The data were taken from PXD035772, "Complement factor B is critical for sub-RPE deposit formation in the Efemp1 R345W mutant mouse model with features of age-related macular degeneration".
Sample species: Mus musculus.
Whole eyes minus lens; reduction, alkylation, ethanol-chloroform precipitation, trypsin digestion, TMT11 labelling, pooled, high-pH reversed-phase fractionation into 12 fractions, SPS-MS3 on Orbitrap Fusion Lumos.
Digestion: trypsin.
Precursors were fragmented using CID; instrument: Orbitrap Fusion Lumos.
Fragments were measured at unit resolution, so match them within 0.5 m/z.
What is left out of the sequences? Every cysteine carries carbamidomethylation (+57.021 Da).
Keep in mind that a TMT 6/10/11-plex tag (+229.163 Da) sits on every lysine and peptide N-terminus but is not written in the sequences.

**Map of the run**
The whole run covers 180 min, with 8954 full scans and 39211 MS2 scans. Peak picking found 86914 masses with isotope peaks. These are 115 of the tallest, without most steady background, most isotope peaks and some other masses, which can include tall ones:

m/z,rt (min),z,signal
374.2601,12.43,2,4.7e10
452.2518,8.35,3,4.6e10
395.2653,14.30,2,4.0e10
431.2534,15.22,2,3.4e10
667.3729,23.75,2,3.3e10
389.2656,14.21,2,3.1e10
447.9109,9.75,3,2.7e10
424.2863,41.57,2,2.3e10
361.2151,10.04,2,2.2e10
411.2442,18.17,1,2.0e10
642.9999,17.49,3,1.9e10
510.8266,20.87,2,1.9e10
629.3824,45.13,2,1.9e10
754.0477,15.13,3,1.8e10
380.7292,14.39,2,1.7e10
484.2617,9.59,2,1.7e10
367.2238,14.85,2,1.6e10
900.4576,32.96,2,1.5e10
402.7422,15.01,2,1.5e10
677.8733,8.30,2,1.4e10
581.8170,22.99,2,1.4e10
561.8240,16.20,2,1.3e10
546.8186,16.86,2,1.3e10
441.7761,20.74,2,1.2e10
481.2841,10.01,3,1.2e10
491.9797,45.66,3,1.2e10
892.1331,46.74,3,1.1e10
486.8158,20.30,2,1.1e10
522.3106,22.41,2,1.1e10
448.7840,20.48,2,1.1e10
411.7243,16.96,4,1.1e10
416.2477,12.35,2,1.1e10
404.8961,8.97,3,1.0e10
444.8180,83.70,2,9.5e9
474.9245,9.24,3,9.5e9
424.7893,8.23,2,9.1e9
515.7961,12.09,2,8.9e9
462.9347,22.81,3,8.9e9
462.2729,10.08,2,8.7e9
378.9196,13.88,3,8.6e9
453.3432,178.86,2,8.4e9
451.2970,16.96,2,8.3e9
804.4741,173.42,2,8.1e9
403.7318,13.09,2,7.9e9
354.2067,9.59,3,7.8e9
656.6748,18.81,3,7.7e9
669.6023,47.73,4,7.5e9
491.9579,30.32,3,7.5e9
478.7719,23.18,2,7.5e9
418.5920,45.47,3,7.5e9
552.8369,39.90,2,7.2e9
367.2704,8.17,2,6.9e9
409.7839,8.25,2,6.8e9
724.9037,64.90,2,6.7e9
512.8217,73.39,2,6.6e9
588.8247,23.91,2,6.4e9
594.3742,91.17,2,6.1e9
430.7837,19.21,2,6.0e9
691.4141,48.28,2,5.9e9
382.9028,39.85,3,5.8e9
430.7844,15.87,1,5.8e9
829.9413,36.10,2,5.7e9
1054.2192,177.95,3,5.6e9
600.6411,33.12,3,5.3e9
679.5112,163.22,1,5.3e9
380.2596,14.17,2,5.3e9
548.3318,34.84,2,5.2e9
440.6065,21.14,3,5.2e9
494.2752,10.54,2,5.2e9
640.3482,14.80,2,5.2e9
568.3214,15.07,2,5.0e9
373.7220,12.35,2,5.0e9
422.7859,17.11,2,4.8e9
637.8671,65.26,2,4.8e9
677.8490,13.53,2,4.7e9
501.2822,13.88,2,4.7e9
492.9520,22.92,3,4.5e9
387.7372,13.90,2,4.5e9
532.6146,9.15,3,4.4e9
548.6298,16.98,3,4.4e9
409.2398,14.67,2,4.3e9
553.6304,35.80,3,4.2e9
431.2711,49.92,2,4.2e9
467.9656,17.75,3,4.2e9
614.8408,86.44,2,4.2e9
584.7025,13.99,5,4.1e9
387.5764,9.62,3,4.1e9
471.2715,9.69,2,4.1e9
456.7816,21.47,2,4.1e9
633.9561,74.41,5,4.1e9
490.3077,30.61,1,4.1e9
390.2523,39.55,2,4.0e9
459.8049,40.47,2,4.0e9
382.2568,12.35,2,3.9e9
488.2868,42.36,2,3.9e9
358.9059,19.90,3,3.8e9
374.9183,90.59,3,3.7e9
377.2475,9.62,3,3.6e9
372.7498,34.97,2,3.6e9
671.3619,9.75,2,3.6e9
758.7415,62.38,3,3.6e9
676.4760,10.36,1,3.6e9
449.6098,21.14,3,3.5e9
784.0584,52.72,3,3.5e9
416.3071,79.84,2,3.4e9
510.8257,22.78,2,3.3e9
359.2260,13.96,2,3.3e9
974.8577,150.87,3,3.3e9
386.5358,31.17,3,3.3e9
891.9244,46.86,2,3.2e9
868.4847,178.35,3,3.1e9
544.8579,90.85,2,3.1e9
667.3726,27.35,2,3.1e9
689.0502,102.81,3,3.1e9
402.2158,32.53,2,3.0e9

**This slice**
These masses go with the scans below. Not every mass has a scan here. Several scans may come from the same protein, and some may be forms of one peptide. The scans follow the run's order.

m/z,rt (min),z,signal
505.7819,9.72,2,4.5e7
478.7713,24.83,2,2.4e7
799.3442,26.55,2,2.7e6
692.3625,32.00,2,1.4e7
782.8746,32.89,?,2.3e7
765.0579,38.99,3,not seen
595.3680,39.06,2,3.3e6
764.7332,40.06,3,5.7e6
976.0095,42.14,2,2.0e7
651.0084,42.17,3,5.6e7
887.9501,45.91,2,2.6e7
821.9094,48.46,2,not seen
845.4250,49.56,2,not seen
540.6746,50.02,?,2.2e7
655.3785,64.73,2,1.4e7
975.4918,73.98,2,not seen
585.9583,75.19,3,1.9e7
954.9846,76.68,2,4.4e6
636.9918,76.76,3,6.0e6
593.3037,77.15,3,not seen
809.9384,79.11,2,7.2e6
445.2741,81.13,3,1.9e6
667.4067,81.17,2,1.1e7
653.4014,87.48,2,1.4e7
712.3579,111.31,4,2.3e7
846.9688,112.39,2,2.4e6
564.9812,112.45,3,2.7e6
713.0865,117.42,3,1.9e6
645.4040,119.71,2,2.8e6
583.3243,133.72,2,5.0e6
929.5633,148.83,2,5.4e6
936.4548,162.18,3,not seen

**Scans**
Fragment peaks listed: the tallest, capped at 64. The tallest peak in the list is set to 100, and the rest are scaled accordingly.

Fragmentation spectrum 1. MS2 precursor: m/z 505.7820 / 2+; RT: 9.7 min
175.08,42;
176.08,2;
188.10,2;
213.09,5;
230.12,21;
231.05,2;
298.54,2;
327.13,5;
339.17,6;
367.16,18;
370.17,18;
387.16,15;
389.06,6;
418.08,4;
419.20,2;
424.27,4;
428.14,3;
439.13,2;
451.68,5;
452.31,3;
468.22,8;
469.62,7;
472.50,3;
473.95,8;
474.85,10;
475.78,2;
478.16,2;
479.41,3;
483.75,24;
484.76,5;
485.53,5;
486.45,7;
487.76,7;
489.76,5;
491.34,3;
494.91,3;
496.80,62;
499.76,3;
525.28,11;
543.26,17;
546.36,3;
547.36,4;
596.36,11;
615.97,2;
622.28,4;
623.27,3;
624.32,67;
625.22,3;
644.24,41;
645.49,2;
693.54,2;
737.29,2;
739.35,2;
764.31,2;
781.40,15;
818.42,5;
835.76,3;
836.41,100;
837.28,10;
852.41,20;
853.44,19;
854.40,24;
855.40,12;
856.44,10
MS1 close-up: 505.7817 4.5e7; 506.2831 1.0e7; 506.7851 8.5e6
Candidate sequences: {"HTGVPDR": 0.98}
Peaks accounted for: 175.08 (y1) | 339.17 (a1) | 367.16 (b1) | 370.17 (y3-NH3) | 387.16 (y3) | 468.22 (b2) | 496.80 (p-H2O++) | 525.28 (b3) | 543.26 (y5) | 596.36 (a4) | 624.32 (b4) | 625.22 (b4 13C) | 644.24 (y6) | 818.42 (b6-H2O) | 836.41 (b6) | 837.28 (b6 13C)

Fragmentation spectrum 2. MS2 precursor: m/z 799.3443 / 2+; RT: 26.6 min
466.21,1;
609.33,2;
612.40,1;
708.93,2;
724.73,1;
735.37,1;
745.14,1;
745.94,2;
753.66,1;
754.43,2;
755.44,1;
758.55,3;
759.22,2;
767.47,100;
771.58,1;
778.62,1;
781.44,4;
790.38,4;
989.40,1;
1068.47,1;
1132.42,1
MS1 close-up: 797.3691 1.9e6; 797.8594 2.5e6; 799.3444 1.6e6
Candidate sequences: {"SYESM(+15.99)CEYQR": 0.90}
Peaks accounted for: 466.21 (y3) | 609.33 (b3) | 790.38 (p-H2O++) | 1132.42 (b7)

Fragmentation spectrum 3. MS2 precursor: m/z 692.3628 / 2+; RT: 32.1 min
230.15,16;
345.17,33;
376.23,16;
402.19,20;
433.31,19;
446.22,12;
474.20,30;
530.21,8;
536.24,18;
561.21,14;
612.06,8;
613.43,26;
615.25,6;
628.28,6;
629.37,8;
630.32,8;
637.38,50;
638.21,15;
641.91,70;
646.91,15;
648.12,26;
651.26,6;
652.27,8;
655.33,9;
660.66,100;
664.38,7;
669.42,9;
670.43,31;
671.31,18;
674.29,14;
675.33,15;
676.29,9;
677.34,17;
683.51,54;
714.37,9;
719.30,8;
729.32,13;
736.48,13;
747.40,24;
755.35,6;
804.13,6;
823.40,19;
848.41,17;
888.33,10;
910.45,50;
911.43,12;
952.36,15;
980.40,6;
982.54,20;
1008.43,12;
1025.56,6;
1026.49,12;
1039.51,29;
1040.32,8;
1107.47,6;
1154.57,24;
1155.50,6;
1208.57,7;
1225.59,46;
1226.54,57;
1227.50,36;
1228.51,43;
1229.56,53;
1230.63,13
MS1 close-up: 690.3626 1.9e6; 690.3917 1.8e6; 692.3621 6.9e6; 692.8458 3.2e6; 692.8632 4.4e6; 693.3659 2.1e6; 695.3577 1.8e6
Candidate sequences: {"DESSVTCK": 0.99}
Peaks accounted for: 345.17 (b1) | 376.23 (y1) | 446.22 (a2) | 474.20 (b2) | 536.24 (y2) | 561.21 (b3) | 637.38 (y3) | 638.21 (y3 13C) | 683.51 (p-H2O++) | 719.30 (a5 or y4-NH3) | 729.32 (b5-H2O) | 736.48 (y4) | 747.40 (b5) | 823.40 (y5) | 848.41 (b6) | 910.45 (y6) | 911.43 (y6 13C) | 980.40 (a7) | 1008.43 (b7) | 1039.51 (y7) | 1040.32 (y7 13C)

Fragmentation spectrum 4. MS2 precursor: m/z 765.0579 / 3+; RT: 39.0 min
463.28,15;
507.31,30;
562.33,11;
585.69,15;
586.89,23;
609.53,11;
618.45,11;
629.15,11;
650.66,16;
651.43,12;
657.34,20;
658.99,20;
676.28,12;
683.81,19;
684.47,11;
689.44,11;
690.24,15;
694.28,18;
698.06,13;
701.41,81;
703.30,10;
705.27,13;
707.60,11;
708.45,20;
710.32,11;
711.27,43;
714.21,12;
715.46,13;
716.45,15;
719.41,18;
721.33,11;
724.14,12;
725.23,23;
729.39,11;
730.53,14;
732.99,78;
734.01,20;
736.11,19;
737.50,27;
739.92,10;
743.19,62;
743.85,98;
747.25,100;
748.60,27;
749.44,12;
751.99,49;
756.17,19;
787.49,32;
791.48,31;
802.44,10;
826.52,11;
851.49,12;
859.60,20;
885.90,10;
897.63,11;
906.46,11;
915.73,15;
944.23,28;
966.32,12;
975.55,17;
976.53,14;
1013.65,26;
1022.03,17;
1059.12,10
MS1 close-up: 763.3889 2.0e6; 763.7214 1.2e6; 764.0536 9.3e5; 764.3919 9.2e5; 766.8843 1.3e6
Candidate sequences: {"RQAEEAEEQSN(+0.98)TNLSK": 0.98}
Peaks accounted for: 463.28 (y2) | 586.89 (b8++) | 690.24 (y4 or y10++) | 694.28 (b10++) | 751.99 (b11++) | 791.48 (y5) | 802.44 (b12++) | 859.60 (b13++) | 906.46 (y6)

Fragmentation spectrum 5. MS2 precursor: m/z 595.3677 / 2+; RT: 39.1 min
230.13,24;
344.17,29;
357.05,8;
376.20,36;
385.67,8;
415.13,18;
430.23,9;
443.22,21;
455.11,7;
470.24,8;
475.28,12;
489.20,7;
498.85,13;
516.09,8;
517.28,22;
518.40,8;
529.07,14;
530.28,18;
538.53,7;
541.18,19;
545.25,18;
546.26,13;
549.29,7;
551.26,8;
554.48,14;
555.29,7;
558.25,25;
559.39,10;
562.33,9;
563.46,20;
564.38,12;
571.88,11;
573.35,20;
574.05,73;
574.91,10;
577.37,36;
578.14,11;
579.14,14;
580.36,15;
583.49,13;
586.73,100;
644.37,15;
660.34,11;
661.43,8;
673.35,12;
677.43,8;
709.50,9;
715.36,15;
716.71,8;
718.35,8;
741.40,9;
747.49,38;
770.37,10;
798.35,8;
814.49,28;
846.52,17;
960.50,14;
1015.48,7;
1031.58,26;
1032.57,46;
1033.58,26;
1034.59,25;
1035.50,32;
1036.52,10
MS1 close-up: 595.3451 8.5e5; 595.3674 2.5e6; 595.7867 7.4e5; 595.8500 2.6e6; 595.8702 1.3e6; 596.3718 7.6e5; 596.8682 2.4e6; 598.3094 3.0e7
Candidate sequences: {"NVSNAVK": 0.99}
Peaks accounted for: 344.17 (b1) | 376.20 (y1) | 443.22 (b2) | 475.28 (y2) | 530.28 (b3) | 586.73 (p-H2O++) | 644.37 (b4) | 660.34 (y4) | 715.36 (b5) | 747.49 (y5) | 814.49 (b6) | 846.52 (y6)

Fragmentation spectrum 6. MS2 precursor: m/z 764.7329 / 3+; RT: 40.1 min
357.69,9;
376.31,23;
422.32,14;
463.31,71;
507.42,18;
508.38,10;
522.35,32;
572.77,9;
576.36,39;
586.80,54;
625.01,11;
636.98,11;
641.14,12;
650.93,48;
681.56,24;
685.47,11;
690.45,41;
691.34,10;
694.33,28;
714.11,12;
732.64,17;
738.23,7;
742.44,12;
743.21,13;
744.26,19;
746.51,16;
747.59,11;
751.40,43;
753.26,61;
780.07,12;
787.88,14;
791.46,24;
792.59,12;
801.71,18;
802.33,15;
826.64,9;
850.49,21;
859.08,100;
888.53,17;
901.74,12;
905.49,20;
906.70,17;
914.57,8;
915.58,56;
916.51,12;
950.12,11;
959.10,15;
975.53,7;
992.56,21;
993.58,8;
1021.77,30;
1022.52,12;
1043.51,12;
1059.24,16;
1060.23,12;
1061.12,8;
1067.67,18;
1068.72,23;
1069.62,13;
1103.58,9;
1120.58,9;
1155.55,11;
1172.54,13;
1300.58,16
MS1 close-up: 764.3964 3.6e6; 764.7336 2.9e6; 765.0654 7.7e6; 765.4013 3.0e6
Relative to scan 4, this peptide measures about 0.98 Da lighter. The peaks in common include that scan's b8++, b10++, y2 and y5.
Candidate sequences: {"RQAEEAEEQSNTNLSK": 0.99}
Peaks accounted for: 357.69 (b4++) | 376.31 (y1) | 422.32 (b5++) | 463.31 (y2) | 522.35 (b7++) | 576.36 (y3) | 586.80 (b8++) | 650.93 (b9++) | 685.47 (b10-H2O++) | 690.45 (y4) | 691.34 (y4 13C) | 694.33 (b10++) | 742.44 (b11-H2O++) | 751.40 (b11++) | 791.46 (y5) | 792.59 (y5 13C) | 859.08 (b13++) | 888.53 (y6-NH3) | 905.49 (y6) | 914.57 (b6) | 915.58 (b14++) | 950.12 (b15-H2O++) | 959.10 (b15++) | 975.53 (y7-NH3) | 992.56 (y7) | 993.58 (y7 13C) | 1043.51 (b7) | 1103.58 (y8-NH3) | 1120.58 (y8) | 1172.54 (b8) | 1300.58 (b9)

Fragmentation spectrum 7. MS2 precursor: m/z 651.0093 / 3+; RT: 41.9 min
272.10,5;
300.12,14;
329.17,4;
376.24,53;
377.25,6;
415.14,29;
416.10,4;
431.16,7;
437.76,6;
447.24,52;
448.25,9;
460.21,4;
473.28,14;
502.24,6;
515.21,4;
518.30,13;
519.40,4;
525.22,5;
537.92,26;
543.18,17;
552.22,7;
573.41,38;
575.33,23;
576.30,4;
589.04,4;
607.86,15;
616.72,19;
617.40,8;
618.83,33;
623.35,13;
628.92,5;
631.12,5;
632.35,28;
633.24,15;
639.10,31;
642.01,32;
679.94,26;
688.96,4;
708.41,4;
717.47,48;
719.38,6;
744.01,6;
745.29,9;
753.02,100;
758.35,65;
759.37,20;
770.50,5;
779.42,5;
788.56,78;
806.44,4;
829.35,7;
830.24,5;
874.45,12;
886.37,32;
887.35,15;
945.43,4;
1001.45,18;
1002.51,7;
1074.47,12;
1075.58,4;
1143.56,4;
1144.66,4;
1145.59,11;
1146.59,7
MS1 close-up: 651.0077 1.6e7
Candidate sequences: {"SGAQTAEAEASSGGAAK": 0.99}
Peaks accounted for: 376.24 (y1) | 377.25 (y1 13C) | 447.24 (y2) | 448.25 (y2 13C) | 473.28 (b8++) | 518.30 (y3) | 519.40 (y3 13C) | 537.92 (b9++) | 573.41 (b10++) | 575.33 (y4) | 576.30 (y4 13C) | 607.86 (b11-H2O++) | 616.72 (b11++) | 632.35 (y5) | 633.24 (y5 13C) | 639.10 (y12++) | 679.94 (b13-H2O++) | 688.96 (b13++) | 708.41 (b14-H2O++) | 717.47 (b14++) | 719.38 (y6) | 744.01 (b15-H2O++) | 745.29 (b6) | 753.02 (b15++) | 779.42 (b16-H2O++) | 788.56 (b16++) | 806.44 (y7) | 874.45 (b7) | 945.43 (b8) | 1074.47 (b9) | 1075.58 (b9 13C) | 1145.59 (b10) | 1146.59 (b10 13C)

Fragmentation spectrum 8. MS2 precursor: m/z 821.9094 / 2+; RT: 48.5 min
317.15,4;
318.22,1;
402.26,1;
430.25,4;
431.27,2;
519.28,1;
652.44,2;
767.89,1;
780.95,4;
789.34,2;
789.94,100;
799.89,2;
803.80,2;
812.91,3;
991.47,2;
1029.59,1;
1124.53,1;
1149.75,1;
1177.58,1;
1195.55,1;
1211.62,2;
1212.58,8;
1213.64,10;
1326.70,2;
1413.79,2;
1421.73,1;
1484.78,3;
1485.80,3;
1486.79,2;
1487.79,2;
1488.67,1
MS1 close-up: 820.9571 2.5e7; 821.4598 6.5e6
Candidate sequences: {"SAMTSGVQSVM(+15.99)GSR": 0.90}
Peaks accounted for: 317.15 (b1) | 812.91 (p-H2O++) | 991.47 (b8) | 1177.58 (b10)

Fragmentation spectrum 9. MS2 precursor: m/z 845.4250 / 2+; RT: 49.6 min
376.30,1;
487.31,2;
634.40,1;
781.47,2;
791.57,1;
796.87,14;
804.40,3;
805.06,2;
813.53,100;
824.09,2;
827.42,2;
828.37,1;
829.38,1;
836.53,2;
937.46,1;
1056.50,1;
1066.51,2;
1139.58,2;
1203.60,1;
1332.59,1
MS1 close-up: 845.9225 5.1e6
Candidate sequences: {"QEFSSEEM(+15.99)TK": 0.90}
Peaks accounted for: 376.30 (y1) | 487.31 (b2) | 634.40 (b3) | 937.46 (b6) | 1066.51 (b7)

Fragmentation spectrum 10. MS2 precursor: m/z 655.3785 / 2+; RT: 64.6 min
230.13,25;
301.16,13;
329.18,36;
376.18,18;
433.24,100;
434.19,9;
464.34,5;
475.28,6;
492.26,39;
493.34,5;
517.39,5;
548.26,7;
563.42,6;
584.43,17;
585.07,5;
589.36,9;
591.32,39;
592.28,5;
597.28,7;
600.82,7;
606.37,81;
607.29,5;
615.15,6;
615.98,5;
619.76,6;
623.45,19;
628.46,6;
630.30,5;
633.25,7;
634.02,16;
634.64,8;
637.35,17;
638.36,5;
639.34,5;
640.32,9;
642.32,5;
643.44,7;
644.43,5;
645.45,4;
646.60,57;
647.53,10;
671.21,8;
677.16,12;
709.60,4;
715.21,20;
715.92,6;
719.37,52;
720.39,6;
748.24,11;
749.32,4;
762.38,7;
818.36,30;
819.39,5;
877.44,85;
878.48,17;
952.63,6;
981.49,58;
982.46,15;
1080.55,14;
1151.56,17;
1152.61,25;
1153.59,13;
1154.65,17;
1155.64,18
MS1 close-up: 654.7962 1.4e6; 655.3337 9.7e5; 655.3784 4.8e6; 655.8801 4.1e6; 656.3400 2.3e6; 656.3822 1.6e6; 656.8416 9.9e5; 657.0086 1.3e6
Candidate sequences: {"VYVGNDGK": 0.99}
Peaks accounted for: 301.16 (a1) | 329.18 (b1) | 376.18 (y1) | 433.24 (y2) | 434.19 (y2 13C) | 464.34 (a2) | 475.28 (b2-NH3) | 492.26 (b2) | 493.34 (b2 13C) | 548.26 (y3) | 563.42 (a3) | 591.32 (b3) | 592.28 (b3 13C) | 630.30 (b4-H2O) | 646.60 (p-H2O++) | 719.37 (y5) | 720.39 (y5 13C) | 762.38 (b5) | 818.36 (y6) | 819.39 (y6 13C) | 877.44 (b6) | 878.48 (b6 13C) | 981.49 (y7) | 982.46 (y7 13C)

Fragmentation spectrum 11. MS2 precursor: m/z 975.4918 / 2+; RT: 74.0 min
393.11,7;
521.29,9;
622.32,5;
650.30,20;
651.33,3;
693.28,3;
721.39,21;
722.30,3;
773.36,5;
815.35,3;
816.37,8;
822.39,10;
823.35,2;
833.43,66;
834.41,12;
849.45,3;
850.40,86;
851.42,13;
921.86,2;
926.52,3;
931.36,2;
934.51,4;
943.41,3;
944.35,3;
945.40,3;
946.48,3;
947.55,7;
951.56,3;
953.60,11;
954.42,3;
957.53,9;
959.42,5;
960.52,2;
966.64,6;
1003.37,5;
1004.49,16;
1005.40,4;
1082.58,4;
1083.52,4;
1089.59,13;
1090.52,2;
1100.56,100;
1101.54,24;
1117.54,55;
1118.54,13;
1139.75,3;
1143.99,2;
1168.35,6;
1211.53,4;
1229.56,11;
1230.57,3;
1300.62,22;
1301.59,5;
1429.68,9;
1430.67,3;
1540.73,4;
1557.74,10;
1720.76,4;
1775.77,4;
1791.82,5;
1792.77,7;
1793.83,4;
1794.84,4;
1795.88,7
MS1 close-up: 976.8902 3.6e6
Candidate sequences: {"YQEAEPGIPGSTTSQR": 0.99}
Peaks accounted for: 393.11 (b1) | 521.29 (b2) | 622.32 (a3) | 650.30 (b3) | 651.33 (b3 13C) | 693.28 (a4) | 721.39 (b4) | 722.30 (b4 13C) | 815.35 (y8-H2O) | 816.37 (y8-NH3) | 822.39 (a5) | 833.43 (y8) | 834.41 (y8 13C) | 850.40 (b5) | 851.42 (b5 13C) | 946.48 (y9) | 947.55 (b6) | 966.64 (p-H2O++) | 1003.37 (y10) | 1004.49 (b7) | 1005.40 (b7 13C) | 1082.58 (y11-H2O) | 1083.52 (y11-NH3) | 1089.59 (a8) | 1100.56 (y11) | 1101.54 (y11 13C) | 1117.54 (b8) | 1118.54 (b8 13C) | 1211.53 (y12-H2O) | 1229.56 (y12) | 1230.57 (y12 13C) | 1300.62 (y13) | 1301.59 (y13 13C) | 1429.68 (y14) | 1430.67 (y14 13C) | 1540.73 (y15-NH3) | 1557.74 (y15) | 1775.77 (b15)

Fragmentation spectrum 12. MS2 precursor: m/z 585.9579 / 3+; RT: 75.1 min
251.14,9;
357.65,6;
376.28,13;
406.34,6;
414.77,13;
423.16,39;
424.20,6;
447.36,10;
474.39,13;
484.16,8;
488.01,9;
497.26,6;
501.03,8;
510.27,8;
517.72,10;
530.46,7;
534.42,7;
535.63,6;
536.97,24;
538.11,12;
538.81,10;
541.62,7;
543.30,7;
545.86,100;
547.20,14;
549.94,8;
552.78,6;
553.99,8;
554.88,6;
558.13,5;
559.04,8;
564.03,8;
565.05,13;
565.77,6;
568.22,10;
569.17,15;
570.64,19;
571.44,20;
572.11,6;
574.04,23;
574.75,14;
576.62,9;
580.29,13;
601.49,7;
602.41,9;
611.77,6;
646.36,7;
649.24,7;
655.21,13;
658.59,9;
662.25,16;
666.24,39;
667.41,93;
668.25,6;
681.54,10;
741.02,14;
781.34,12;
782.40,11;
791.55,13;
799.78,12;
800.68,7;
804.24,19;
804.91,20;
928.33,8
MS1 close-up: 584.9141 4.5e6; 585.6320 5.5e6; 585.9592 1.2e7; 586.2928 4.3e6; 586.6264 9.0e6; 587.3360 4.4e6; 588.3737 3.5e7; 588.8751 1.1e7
Candidate sequences: {"RDVNNFDQDFTR": 0.99}
Peaks accounted for: 251.14 (b2++) | 357.65 (b4++) | 414.77 (b5++) | 423.16 (y3) | 424.20 (y3 13C) | 484.16 (b2-NH3) | 545.86 (b7++) | 580.29 (p-H2O+++) | 649.24 (y5-NH3) | 666.24 (y5) | 667.41 (b9++) | 741.02 (b10++) | 781.34 (y6) | 791.55 (b11++) | 928.33 (y7)

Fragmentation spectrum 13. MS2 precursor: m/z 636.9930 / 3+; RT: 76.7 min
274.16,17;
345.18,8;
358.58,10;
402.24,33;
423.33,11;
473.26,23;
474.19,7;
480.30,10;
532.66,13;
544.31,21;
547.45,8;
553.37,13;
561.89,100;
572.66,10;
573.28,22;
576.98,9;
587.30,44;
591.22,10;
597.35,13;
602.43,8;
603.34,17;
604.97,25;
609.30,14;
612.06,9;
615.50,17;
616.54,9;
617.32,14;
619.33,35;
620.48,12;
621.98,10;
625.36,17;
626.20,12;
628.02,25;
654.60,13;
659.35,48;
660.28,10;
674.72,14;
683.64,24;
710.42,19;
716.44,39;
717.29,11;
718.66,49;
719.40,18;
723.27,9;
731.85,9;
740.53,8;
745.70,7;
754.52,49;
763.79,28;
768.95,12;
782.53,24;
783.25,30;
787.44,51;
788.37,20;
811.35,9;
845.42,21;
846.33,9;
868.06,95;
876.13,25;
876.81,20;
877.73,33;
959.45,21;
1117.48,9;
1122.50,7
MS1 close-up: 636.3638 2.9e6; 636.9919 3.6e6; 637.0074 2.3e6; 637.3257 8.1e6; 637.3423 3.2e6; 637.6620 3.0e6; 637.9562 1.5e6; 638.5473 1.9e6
Candidate sequences: {"TASGGIENYQDAAQVR": 0.99}
Peaks accounted for: 274.16 (y2) | 402.24 (y3 or b2) | 473.26 (y4) | 474.19 (y4 13C) | 480.30 (b8++) | 532.66 (y9++) | 544.31 (y5) | 561.89 (b9++) | 597.35 (y10++) | 603.34 (b5) | 659.35 (y6) | 660.28 (y6 13C) | 683.64 (b11++) | 716.44 (b6) | 717.29 (b6 13C) | 718.66 (b12++) | 754.52 (y14++ or b13++) | 787.44 (y7) | 788.37 (y7 13C) | 845.42 (b7) | 846.33 (b7 13C) | 868.06 (b15++) | 959.45 (b8) | 1122.50 (b9)

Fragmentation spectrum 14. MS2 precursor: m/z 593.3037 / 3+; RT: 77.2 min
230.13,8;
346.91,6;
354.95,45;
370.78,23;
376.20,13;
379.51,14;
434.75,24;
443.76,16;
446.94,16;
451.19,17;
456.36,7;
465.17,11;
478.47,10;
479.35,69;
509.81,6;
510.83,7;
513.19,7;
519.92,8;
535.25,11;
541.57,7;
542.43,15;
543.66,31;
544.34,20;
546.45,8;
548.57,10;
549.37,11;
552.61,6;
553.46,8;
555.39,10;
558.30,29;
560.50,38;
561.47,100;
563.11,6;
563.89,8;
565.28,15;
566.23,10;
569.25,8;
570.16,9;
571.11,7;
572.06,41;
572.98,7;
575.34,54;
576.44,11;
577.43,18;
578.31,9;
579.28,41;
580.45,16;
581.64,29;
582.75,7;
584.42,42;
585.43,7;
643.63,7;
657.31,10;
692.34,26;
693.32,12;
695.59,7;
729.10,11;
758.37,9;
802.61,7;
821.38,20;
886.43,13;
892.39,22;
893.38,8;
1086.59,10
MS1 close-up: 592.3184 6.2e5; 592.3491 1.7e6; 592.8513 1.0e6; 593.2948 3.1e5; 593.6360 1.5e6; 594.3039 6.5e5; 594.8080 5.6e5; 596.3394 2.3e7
Candidate sequences: {"ALQDTQAEIQEM(+15.99)R": 0.99}
Peaks accounted for: 346.91 (y5++) | 434.75 (b6-H2O++) | 443.76 (b6++) | 446.94 (y7++) | 451.19 (y3) | 479.35 (b7++) | 510.83 (y8++) | 542.43 (b3) | 543.66 (b8++) | 561.47 (y9++) | 579.28 (y4) | 580.45 (y4 13C) | 657.31 (b4) | 692.34 (y5) | 693.32 (y5 13C) | 729.10 (b11++) | 758.37 (b5) | 802.61 (b12++) | 821.38 (y6) | 886.43 (b6) | 892.39 (y7) | 893.38 (y7 13C) | 1086.59 (b8)

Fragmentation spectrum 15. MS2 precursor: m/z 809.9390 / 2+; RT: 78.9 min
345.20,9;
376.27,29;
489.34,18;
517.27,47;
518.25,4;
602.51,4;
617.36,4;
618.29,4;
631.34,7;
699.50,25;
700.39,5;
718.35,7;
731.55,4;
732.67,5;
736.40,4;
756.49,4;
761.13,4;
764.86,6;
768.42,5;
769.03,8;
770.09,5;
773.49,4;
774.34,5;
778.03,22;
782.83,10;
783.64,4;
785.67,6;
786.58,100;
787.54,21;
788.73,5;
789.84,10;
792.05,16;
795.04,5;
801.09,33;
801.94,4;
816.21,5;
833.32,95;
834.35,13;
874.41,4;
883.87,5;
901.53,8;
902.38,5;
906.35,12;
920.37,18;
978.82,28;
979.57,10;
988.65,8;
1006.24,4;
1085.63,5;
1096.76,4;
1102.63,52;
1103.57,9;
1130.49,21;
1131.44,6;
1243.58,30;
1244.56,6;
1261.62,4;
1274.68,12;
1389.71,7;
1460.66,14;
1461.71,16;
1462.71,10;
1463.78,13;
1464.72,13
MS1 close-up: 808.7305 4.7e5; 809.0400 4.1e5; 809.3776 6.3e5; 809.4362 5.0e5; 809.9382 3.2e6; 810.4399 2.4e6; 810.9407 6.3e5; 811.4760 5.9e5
Candidate sequences: {"DGDNSDSPIIK": 0.99}
Peaks accounted for: 345.20 (b1) | 376.27 (y1) | 489.34 (y2) | 517.27 (b3) | 518.25 (b3 13C) | 602.51 (y3) | 631.34 (b4) | 699.50 (y4) | 718.35 (b5) | 768.42 (y5-H2O) | 786.58 (y5) | 787.54 (y5 13C) | 801.09 (p-H2O++) | 833.32 (b6) | 834.35 (b6 13C) | 901.53 (y6) | 920.37 (b7) | 988.65 (y7) | 1085.63 (y8-NH3) | 1102.63 (y8) | 1103.57 (y8 13C) | 1130.49 (b9) | 1131.44 (b9 13C) | 1243.58 (b10) | 1244.56 (b10 13C) | 1274.68 (y10)

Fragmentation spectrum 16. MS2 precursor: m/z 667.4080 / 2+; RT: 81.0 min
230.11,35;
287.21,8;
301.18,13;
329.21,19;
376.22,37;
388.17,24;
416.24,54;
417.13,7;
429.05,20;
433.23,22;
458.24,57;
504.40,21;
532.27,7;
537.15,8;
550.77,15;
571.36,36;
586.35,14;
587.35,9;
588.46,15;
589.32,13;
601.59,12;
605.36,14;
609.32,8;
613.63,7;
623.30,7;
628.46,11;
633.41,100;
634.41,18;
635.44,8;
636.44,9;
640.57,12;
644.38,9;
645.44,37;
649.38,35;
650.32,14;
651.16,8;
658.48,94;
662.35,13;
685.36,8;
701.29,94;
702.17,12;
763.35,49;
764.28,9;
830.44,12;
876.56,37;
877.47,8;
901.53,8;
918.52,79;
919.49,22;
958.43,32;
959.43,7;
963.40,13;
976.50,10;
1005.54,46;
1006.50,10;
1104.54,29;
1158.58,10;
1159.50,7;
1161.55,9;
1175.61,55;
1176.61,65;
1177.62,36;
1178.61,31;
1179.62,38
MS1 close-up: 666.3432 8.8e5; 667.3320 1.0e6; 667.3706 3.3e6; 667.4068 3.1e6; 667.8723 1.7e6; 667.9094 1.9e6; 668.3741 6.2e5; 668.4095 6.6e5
Candidate sequences: {"VEITGTAGK": 0.99}
Peaks accounted for: 301.18 (a1) | 329.21 (b1) | 376.22 (y1) | 416.24 (y2-NH3) | 417.13 (y2-NH3 13C) | 433.23 (y2) | 458.24 (b2) | 504.40 (y3) | 571.36 (b3) | 605.36 (y4) | 644.38 (y5-H2O or a4) | 658.48 (p-H2O++) | 662.35 (y5) | 763.35 (y6) | 764.28 (y6 13C) | 830.44 (b6) | 876.56 (y7) | 877.47 (y7 13C) | 901.53 (b7) | 958.43 (b8) | 959.43 (b8 13C) | 1005.54 (y8) | 1006.50 (y8 13C)

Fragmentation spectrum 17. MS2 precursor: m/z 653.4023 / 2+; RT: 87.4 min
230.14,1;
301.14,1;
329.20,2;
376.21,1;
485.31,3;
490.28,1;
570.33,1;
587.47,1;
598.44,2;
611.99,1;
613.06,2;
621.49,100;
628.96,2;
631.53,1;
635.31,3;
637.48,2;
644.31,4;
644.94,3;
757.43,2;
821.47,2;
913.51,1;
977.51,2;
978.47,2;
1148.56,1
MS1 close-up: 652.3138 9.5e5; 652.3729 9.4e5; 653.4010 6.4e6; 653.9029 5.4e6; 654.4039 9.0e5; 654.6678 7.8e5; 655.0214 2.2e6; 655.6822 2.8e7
Candidate sequences: {"VGVIM(+15.99)ANK": 0.90}
Peaks accounted for: 376.21 (y1) | 485.31 (b3) | 490.28 (y2) | 644.31 (p-H2O++)

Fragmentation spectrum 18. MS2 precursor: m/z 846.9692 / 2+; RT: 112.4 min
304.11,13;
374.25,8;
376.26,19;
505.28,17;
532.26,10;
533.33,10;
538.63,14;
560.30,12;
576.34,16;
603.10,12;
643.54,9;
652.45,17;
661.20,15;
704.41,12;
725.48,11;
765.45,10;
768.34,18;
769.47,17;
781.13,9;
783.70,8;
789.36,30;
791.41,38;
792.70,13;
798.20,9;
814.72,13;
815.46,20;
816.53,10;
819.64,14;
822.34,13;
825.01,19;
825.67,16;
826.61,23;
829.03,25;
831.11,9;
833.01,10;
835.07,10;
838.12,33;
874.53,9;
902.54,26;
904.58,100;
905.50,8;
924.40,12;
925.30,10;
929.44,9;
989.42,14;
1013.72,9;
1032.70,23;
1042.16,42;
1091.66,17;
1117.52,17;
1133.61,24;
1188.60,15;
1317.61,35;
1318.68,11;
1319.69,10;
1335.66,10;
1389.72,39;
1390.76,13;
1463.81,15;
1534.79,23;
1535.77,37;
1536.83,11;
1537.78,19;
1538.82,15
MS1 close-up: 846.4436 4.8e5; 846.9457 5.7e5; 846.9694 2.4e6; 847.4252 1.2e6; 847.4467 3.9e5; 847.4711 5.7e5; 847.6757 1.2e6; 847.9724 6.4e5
Candidate sequences: {"GSWTQLSQAEK": 0.99}
Peaks accounted for: 374.25 (b2) | 376.26 (y1) | 505.28 (y2) | 532.26 (a3) | 560.30 (b3) | 576.34 (y3) | 661.20 (b4) | 704.41 (y4) | 789.36 (b5) | 791.41 (y5) | 838.12 (p-H2O++) | 902.54 (b6) | 904.58 (y6) | 905.50 (y6 13C) | 989.42 (b7) | 1032.70 (y7) | 1117.52 (b8) | 1133.61 (y8) | 1188.60 (b9) | 1317.61 (b10) | 1318.68 (b10 13C) | 1319.69 (y9) | 1389.72 (y10-NH3) | 1390.76 (y10-NH3 13C)

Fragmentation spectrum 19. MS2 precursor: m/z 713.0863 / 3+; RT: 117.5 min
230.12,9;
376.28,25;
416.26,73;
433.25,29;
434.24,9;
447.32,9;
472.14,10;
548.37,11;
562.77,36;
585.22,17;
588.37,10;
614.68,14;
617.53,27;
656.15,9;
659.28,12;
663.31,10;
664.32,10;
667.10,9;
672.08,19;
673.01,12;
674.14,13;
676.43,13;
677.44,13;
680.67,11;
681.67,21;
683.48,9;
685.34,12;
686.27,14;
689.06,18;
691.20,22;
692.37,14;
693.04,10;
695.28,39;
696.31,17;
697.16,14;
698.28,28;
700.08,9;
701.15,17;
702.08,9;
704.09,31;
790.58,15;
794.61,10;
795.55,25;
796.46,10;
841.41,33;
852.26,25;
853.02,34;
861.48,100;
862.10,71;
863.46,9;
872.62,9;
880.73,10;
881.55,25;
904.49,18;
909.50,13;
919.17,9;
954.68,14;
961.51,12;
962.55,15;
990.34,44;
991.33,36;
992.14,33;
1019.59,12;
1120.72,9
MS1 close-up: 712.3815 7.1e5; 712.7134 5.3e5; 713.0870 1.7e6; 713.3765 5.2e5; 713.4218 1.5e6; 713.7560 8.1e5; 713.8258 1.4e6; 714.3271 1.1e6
Candidate sequences: {"ADPYVEITGTAGKK": 0.99}
Peaks accounted for: 376.28 (y1) | 416.26 (b2) | 588.37 (b9++) | 617.53 (y8++) | 676.43 (b4) | 790.58 (y3) | 861.48 (y4 or y12++) | 872.62 (b13-H2O++) | 881.55 (b13++) | 904.49 (b6) | 919.17 (y13++) | 962.55 (y5) | 1019.59 (y6) | 1120.72 (y7)

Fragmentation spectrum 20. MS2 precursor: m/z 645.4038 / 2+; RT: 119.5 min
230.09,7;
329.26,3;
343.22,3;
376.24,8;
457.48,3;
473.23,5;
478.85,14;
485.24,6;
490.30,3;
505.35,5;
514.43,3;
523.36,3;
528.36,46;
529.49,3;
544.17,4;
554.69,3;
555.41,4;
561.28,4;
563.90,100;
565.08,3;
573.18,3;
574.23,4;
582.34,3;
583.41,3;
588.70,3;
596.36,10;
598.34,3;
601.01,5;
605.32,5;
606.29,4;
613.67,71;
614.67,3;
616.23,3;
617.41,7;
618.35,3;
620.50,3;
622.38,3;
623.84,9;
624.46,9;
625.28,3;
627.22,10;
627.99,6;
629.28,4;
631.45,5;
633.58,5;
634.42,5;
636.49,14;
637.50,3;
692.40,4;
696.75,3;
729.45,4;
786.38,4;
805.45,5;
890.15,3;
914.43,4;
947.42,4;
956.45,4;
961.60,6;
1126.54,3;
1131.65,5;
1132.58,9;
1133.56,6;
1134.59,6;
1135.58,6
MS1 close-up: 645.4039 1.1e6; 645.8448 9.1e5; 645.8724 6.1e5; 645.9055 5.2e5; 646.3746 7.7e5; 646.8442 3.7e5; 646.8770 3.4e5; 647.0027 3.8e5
Against scan 17, the neutral mass is about 16.00 Da lighter. Shared peaks include that scan's b3, y1 and y2.
Candidate sequences: {"VGVIMANK": 0.90}
Peaks accounted for: 329.26 (b1) | 376.24 (y1) | 473.23 (y2-NH3) | 485.24 (b3) | 490.30 (y2) | 561.28 (y3) | 598.34 (b4) | 636.49 (p-H2O++) | 692.40 (y4) | 729.45 (b5) | 805.45 (y5) | 914.43 (b7) | 961.60 (y7)

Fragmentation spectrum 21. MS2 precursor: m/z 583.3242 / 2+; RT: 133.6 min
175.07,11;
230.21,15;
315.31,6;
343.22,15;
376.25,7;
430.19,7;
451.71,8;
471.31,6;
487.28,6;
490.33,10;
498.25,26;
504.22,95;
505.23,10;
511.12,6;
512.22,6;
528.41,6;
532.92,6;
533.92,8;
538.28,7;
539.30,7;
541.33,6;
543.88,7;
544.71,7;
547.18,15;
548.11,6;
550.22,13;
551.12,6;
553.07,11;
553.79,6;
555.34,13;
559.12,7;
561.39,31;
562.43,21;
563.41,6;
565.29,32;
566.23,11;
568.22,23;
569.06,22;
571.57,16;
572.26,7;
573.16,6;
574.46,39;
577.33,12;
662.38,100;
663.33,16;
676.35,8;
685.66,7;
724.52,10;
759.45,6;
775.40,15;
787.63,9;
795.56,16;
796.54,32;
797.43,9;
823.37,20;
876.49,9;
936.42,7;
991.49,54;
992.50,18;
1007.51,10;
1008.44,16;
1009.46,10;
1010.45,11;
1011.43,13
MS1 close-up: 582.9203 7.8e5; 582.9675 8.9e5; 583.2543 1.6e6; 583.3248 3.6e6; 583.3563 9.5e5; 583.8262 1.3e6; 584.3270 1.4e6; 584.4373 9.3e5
Candidate sequences: {"LFGDITDR": 0.99}
Peaks accounted for: 175.07 (y1) | 315.31 (a1) | 343.22 (b1) | 487.28 (y4-NH3) | 490.33 (b2) | 504.22 (y4) | 505.23 (y4 13C) | 547.18 (b3) | 548.11 (b3 13C) | 574.46 (p-H2O++) | 662.38 (b4) | 663.33 (b4 13C) | 676.35 (y6) | 775.40 (b5) | 823.37 (y7) | 876.49 (b6) | 991.49 (b7) | 992.50 (b7 13C)

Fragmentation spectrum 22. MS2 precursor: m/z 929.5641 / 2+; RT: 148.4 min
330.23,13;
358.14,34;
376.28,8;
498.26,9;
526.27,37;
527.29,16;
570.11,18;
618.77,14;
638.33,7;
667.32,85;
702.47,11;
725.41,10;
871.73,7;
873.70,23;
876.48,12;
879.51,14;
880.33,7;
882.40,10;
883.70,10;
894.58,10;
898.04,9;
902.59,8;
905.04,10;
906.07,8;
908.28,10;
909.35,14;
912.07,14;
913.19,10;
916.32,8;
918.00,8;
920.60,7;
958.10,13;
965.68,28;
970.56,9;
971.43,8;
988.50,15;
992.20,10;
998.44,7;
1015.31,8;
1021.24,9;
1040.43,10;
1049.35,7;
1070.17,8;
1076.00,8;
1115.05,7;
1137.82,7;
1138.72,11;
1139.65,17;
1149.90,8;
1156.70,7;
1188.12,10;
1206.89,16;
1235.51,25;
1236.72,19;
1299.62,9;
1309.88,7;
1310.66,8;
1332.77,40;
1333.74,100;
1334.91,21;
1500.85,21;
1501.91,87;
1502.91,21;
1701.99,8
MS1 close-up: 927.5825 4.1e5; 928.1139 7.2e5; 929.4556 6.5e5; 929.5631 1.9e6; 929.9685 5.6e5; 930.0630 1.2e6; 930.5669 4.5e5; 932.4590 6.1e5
Candidate sequences: {"QPAPPPPLEAAALK": 0.90}
Peaks accounted for: 330.23 (a1) | 358.14 (b1) | 376.28 (y1) | 498.26 (a3) | 526.27 (b3) | 527.29 (b3 13C) | 570.11 (y9++) | 667.32 (y11++) | 702.47 (y5) | 920.60 (p-H2O++) | 1138.72 (y9) | 1139.65 (b9-NH3) | 1156.70 (b9) | 1332.77 (y11) | 1500.85 (y13)

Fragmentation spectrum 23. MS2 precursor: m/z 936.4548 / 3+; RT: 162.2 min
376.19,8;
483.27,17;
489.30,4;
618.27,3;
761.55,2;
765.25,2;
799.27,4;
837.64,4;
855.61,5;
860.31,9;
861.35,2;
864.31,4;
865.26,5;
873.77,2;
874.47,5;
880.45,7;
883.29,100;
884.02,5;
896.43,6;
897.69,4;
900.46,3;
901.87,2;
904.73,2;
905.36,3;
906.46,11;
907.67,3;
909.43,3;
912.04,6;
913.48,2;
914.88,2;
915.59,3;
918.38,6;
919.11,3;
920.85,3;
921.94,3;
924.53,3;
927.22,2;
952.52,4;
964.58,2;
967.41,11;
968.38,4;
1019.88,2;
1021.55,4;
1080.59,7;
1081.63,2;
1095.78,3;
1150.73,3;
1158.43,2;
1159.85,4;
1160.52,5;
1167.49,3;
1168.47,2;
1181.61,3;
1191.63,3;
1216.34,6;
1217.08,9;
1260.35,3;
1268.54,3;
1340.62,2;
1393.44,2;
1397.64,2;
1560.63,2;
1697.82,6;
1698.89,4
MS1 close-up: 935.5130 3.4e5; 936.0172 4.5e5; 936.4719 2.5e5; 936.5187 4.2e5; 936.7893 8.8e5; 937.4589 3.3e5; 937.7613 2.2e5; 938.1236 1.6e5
Candidate sequences: {"GPVPGDLSQTSEDQSLSDFEISNR": 0.99}
Peaks accounted for: 376.19 (y3) | 483.27 (b3) | 489.30 (y4) | 618.27 (y5) | 880.45 (y7) | 912.04 (b16-H2O++) | 924.53 (a8) | 952.52 (b8) | 964.58 (b17++) | 967.41 (y8) | 968.38 (y8 13C) | 1167.49 (y10) | 1168.47 (y10 13C) | 1181.61 (b10) | 1217.08 (b21++) | 1268.54 (b11) | 1397.64 (b12)

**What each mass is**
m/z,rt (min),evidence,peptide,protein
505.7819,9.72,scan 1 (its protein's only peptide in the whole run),HTGVPDR,V(Kappa) gene product (A2NUE7) (rests on one peptide)
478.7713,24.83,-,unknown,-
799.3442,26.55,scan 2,SYESM(+15.99)CEYQR,Smoc1
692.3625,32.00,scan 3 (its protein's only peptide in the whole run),DESSVTCK,Htt (rests on one peptide)
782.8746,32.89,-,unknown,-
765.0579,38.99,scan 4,RQAEEAEEQSN(+0.98)TNLSK,Myh2
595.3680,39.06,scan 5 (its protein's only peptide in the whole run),NVSNAVK,Snx13 (rests on one peptide)
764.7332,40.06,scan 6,RQAEEAEEQSNTNLSK,Myh2
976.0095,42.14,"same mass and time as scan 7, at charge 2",SGAQTAEAEASSGGAAK,Myh2
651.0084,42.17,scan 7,SGAQTAEAEASSGGAAK,Myh2
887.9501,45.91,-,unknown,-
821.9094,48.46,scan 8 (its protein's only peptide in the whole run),SAMTSGVQSVM(+15.99)GSR,Plin3 (rests on one peptide)
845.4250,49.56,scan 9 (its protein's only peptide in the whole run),QEFSSEEM(+15.99)TK,Vcam1 (rests on one peptide)
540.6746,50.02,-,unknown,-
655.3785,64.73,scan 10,VYVGNDGK,Amy1
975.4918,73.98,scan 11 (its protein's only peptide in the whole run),YQEAEPGIPGSTTSQR,Arvcf (rests on one peptide)
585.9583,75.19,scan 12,RDVNNFDQDFTR,Prkce
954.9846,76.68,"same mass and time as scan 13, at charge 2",TASGGIENYQDAAQVR,Amy1
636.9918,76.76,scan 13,TASGGIENYQDAAQVR,Amy1
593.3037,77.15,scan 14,ALQDTQAEIQEM(+15.99)R,Sync
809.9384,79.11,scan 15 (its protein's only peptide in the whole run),DGDNSDSPIIK,Pamr1 (rests on one peptide)
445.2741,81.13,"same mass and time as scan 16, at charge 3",VEITGTAGK,Samhd1
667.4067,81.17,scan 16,VEITGTAGK,Samhd1
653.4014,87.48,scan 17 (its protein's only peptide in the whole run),VGVIM(+15.99)ANK,Stac3 (rests on one peptide)
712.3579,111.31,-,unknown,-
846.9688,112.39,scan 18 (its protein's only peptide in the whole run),GSWTQLSQAEK,Cox4i2 (rests on one peptide)
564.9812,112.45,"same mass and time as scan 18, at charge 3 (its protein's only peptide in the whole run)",GSWTQLSQAEK,Cox4i2 (rests on one peptide)
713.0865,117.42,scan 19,ADPYVEITGTAGKK,Samhd1
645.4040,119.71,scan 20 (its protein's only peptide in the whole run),VGVIMANK,Stac3 (rests on one peptide)
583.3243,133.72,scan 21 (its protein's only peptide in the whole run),LFGDITDR,Phka2 (rests on one peptide)
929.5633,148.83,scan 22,QPAPPPPLEAAALK,Ktn1
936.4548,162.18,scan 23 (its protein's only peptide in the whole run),GPVPGDLSQTSEDQSLSDFEISNR,Snx29 (rests on one peptide)

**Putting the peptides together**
- Scans 4, 6 and 7: 2 peptides of Myosin-2 (Myh2, G3UW82). These scans cover residues 625-641 and 1887-1902 of its 1942 residues.
- Scans 10 and 13: 2 peptides of Alpha-amylase 1 (Amy1, P00687). These scans cover residues 158-173 and 482-489 of its 511 residues.
- Scans 16 and 19: 2 peptides of Deoxynucleoside triphosphate triphosphohydrolase SAMHD1 (Samhd1, Q60710). These scans cover residues 436-449 of its 658 residues.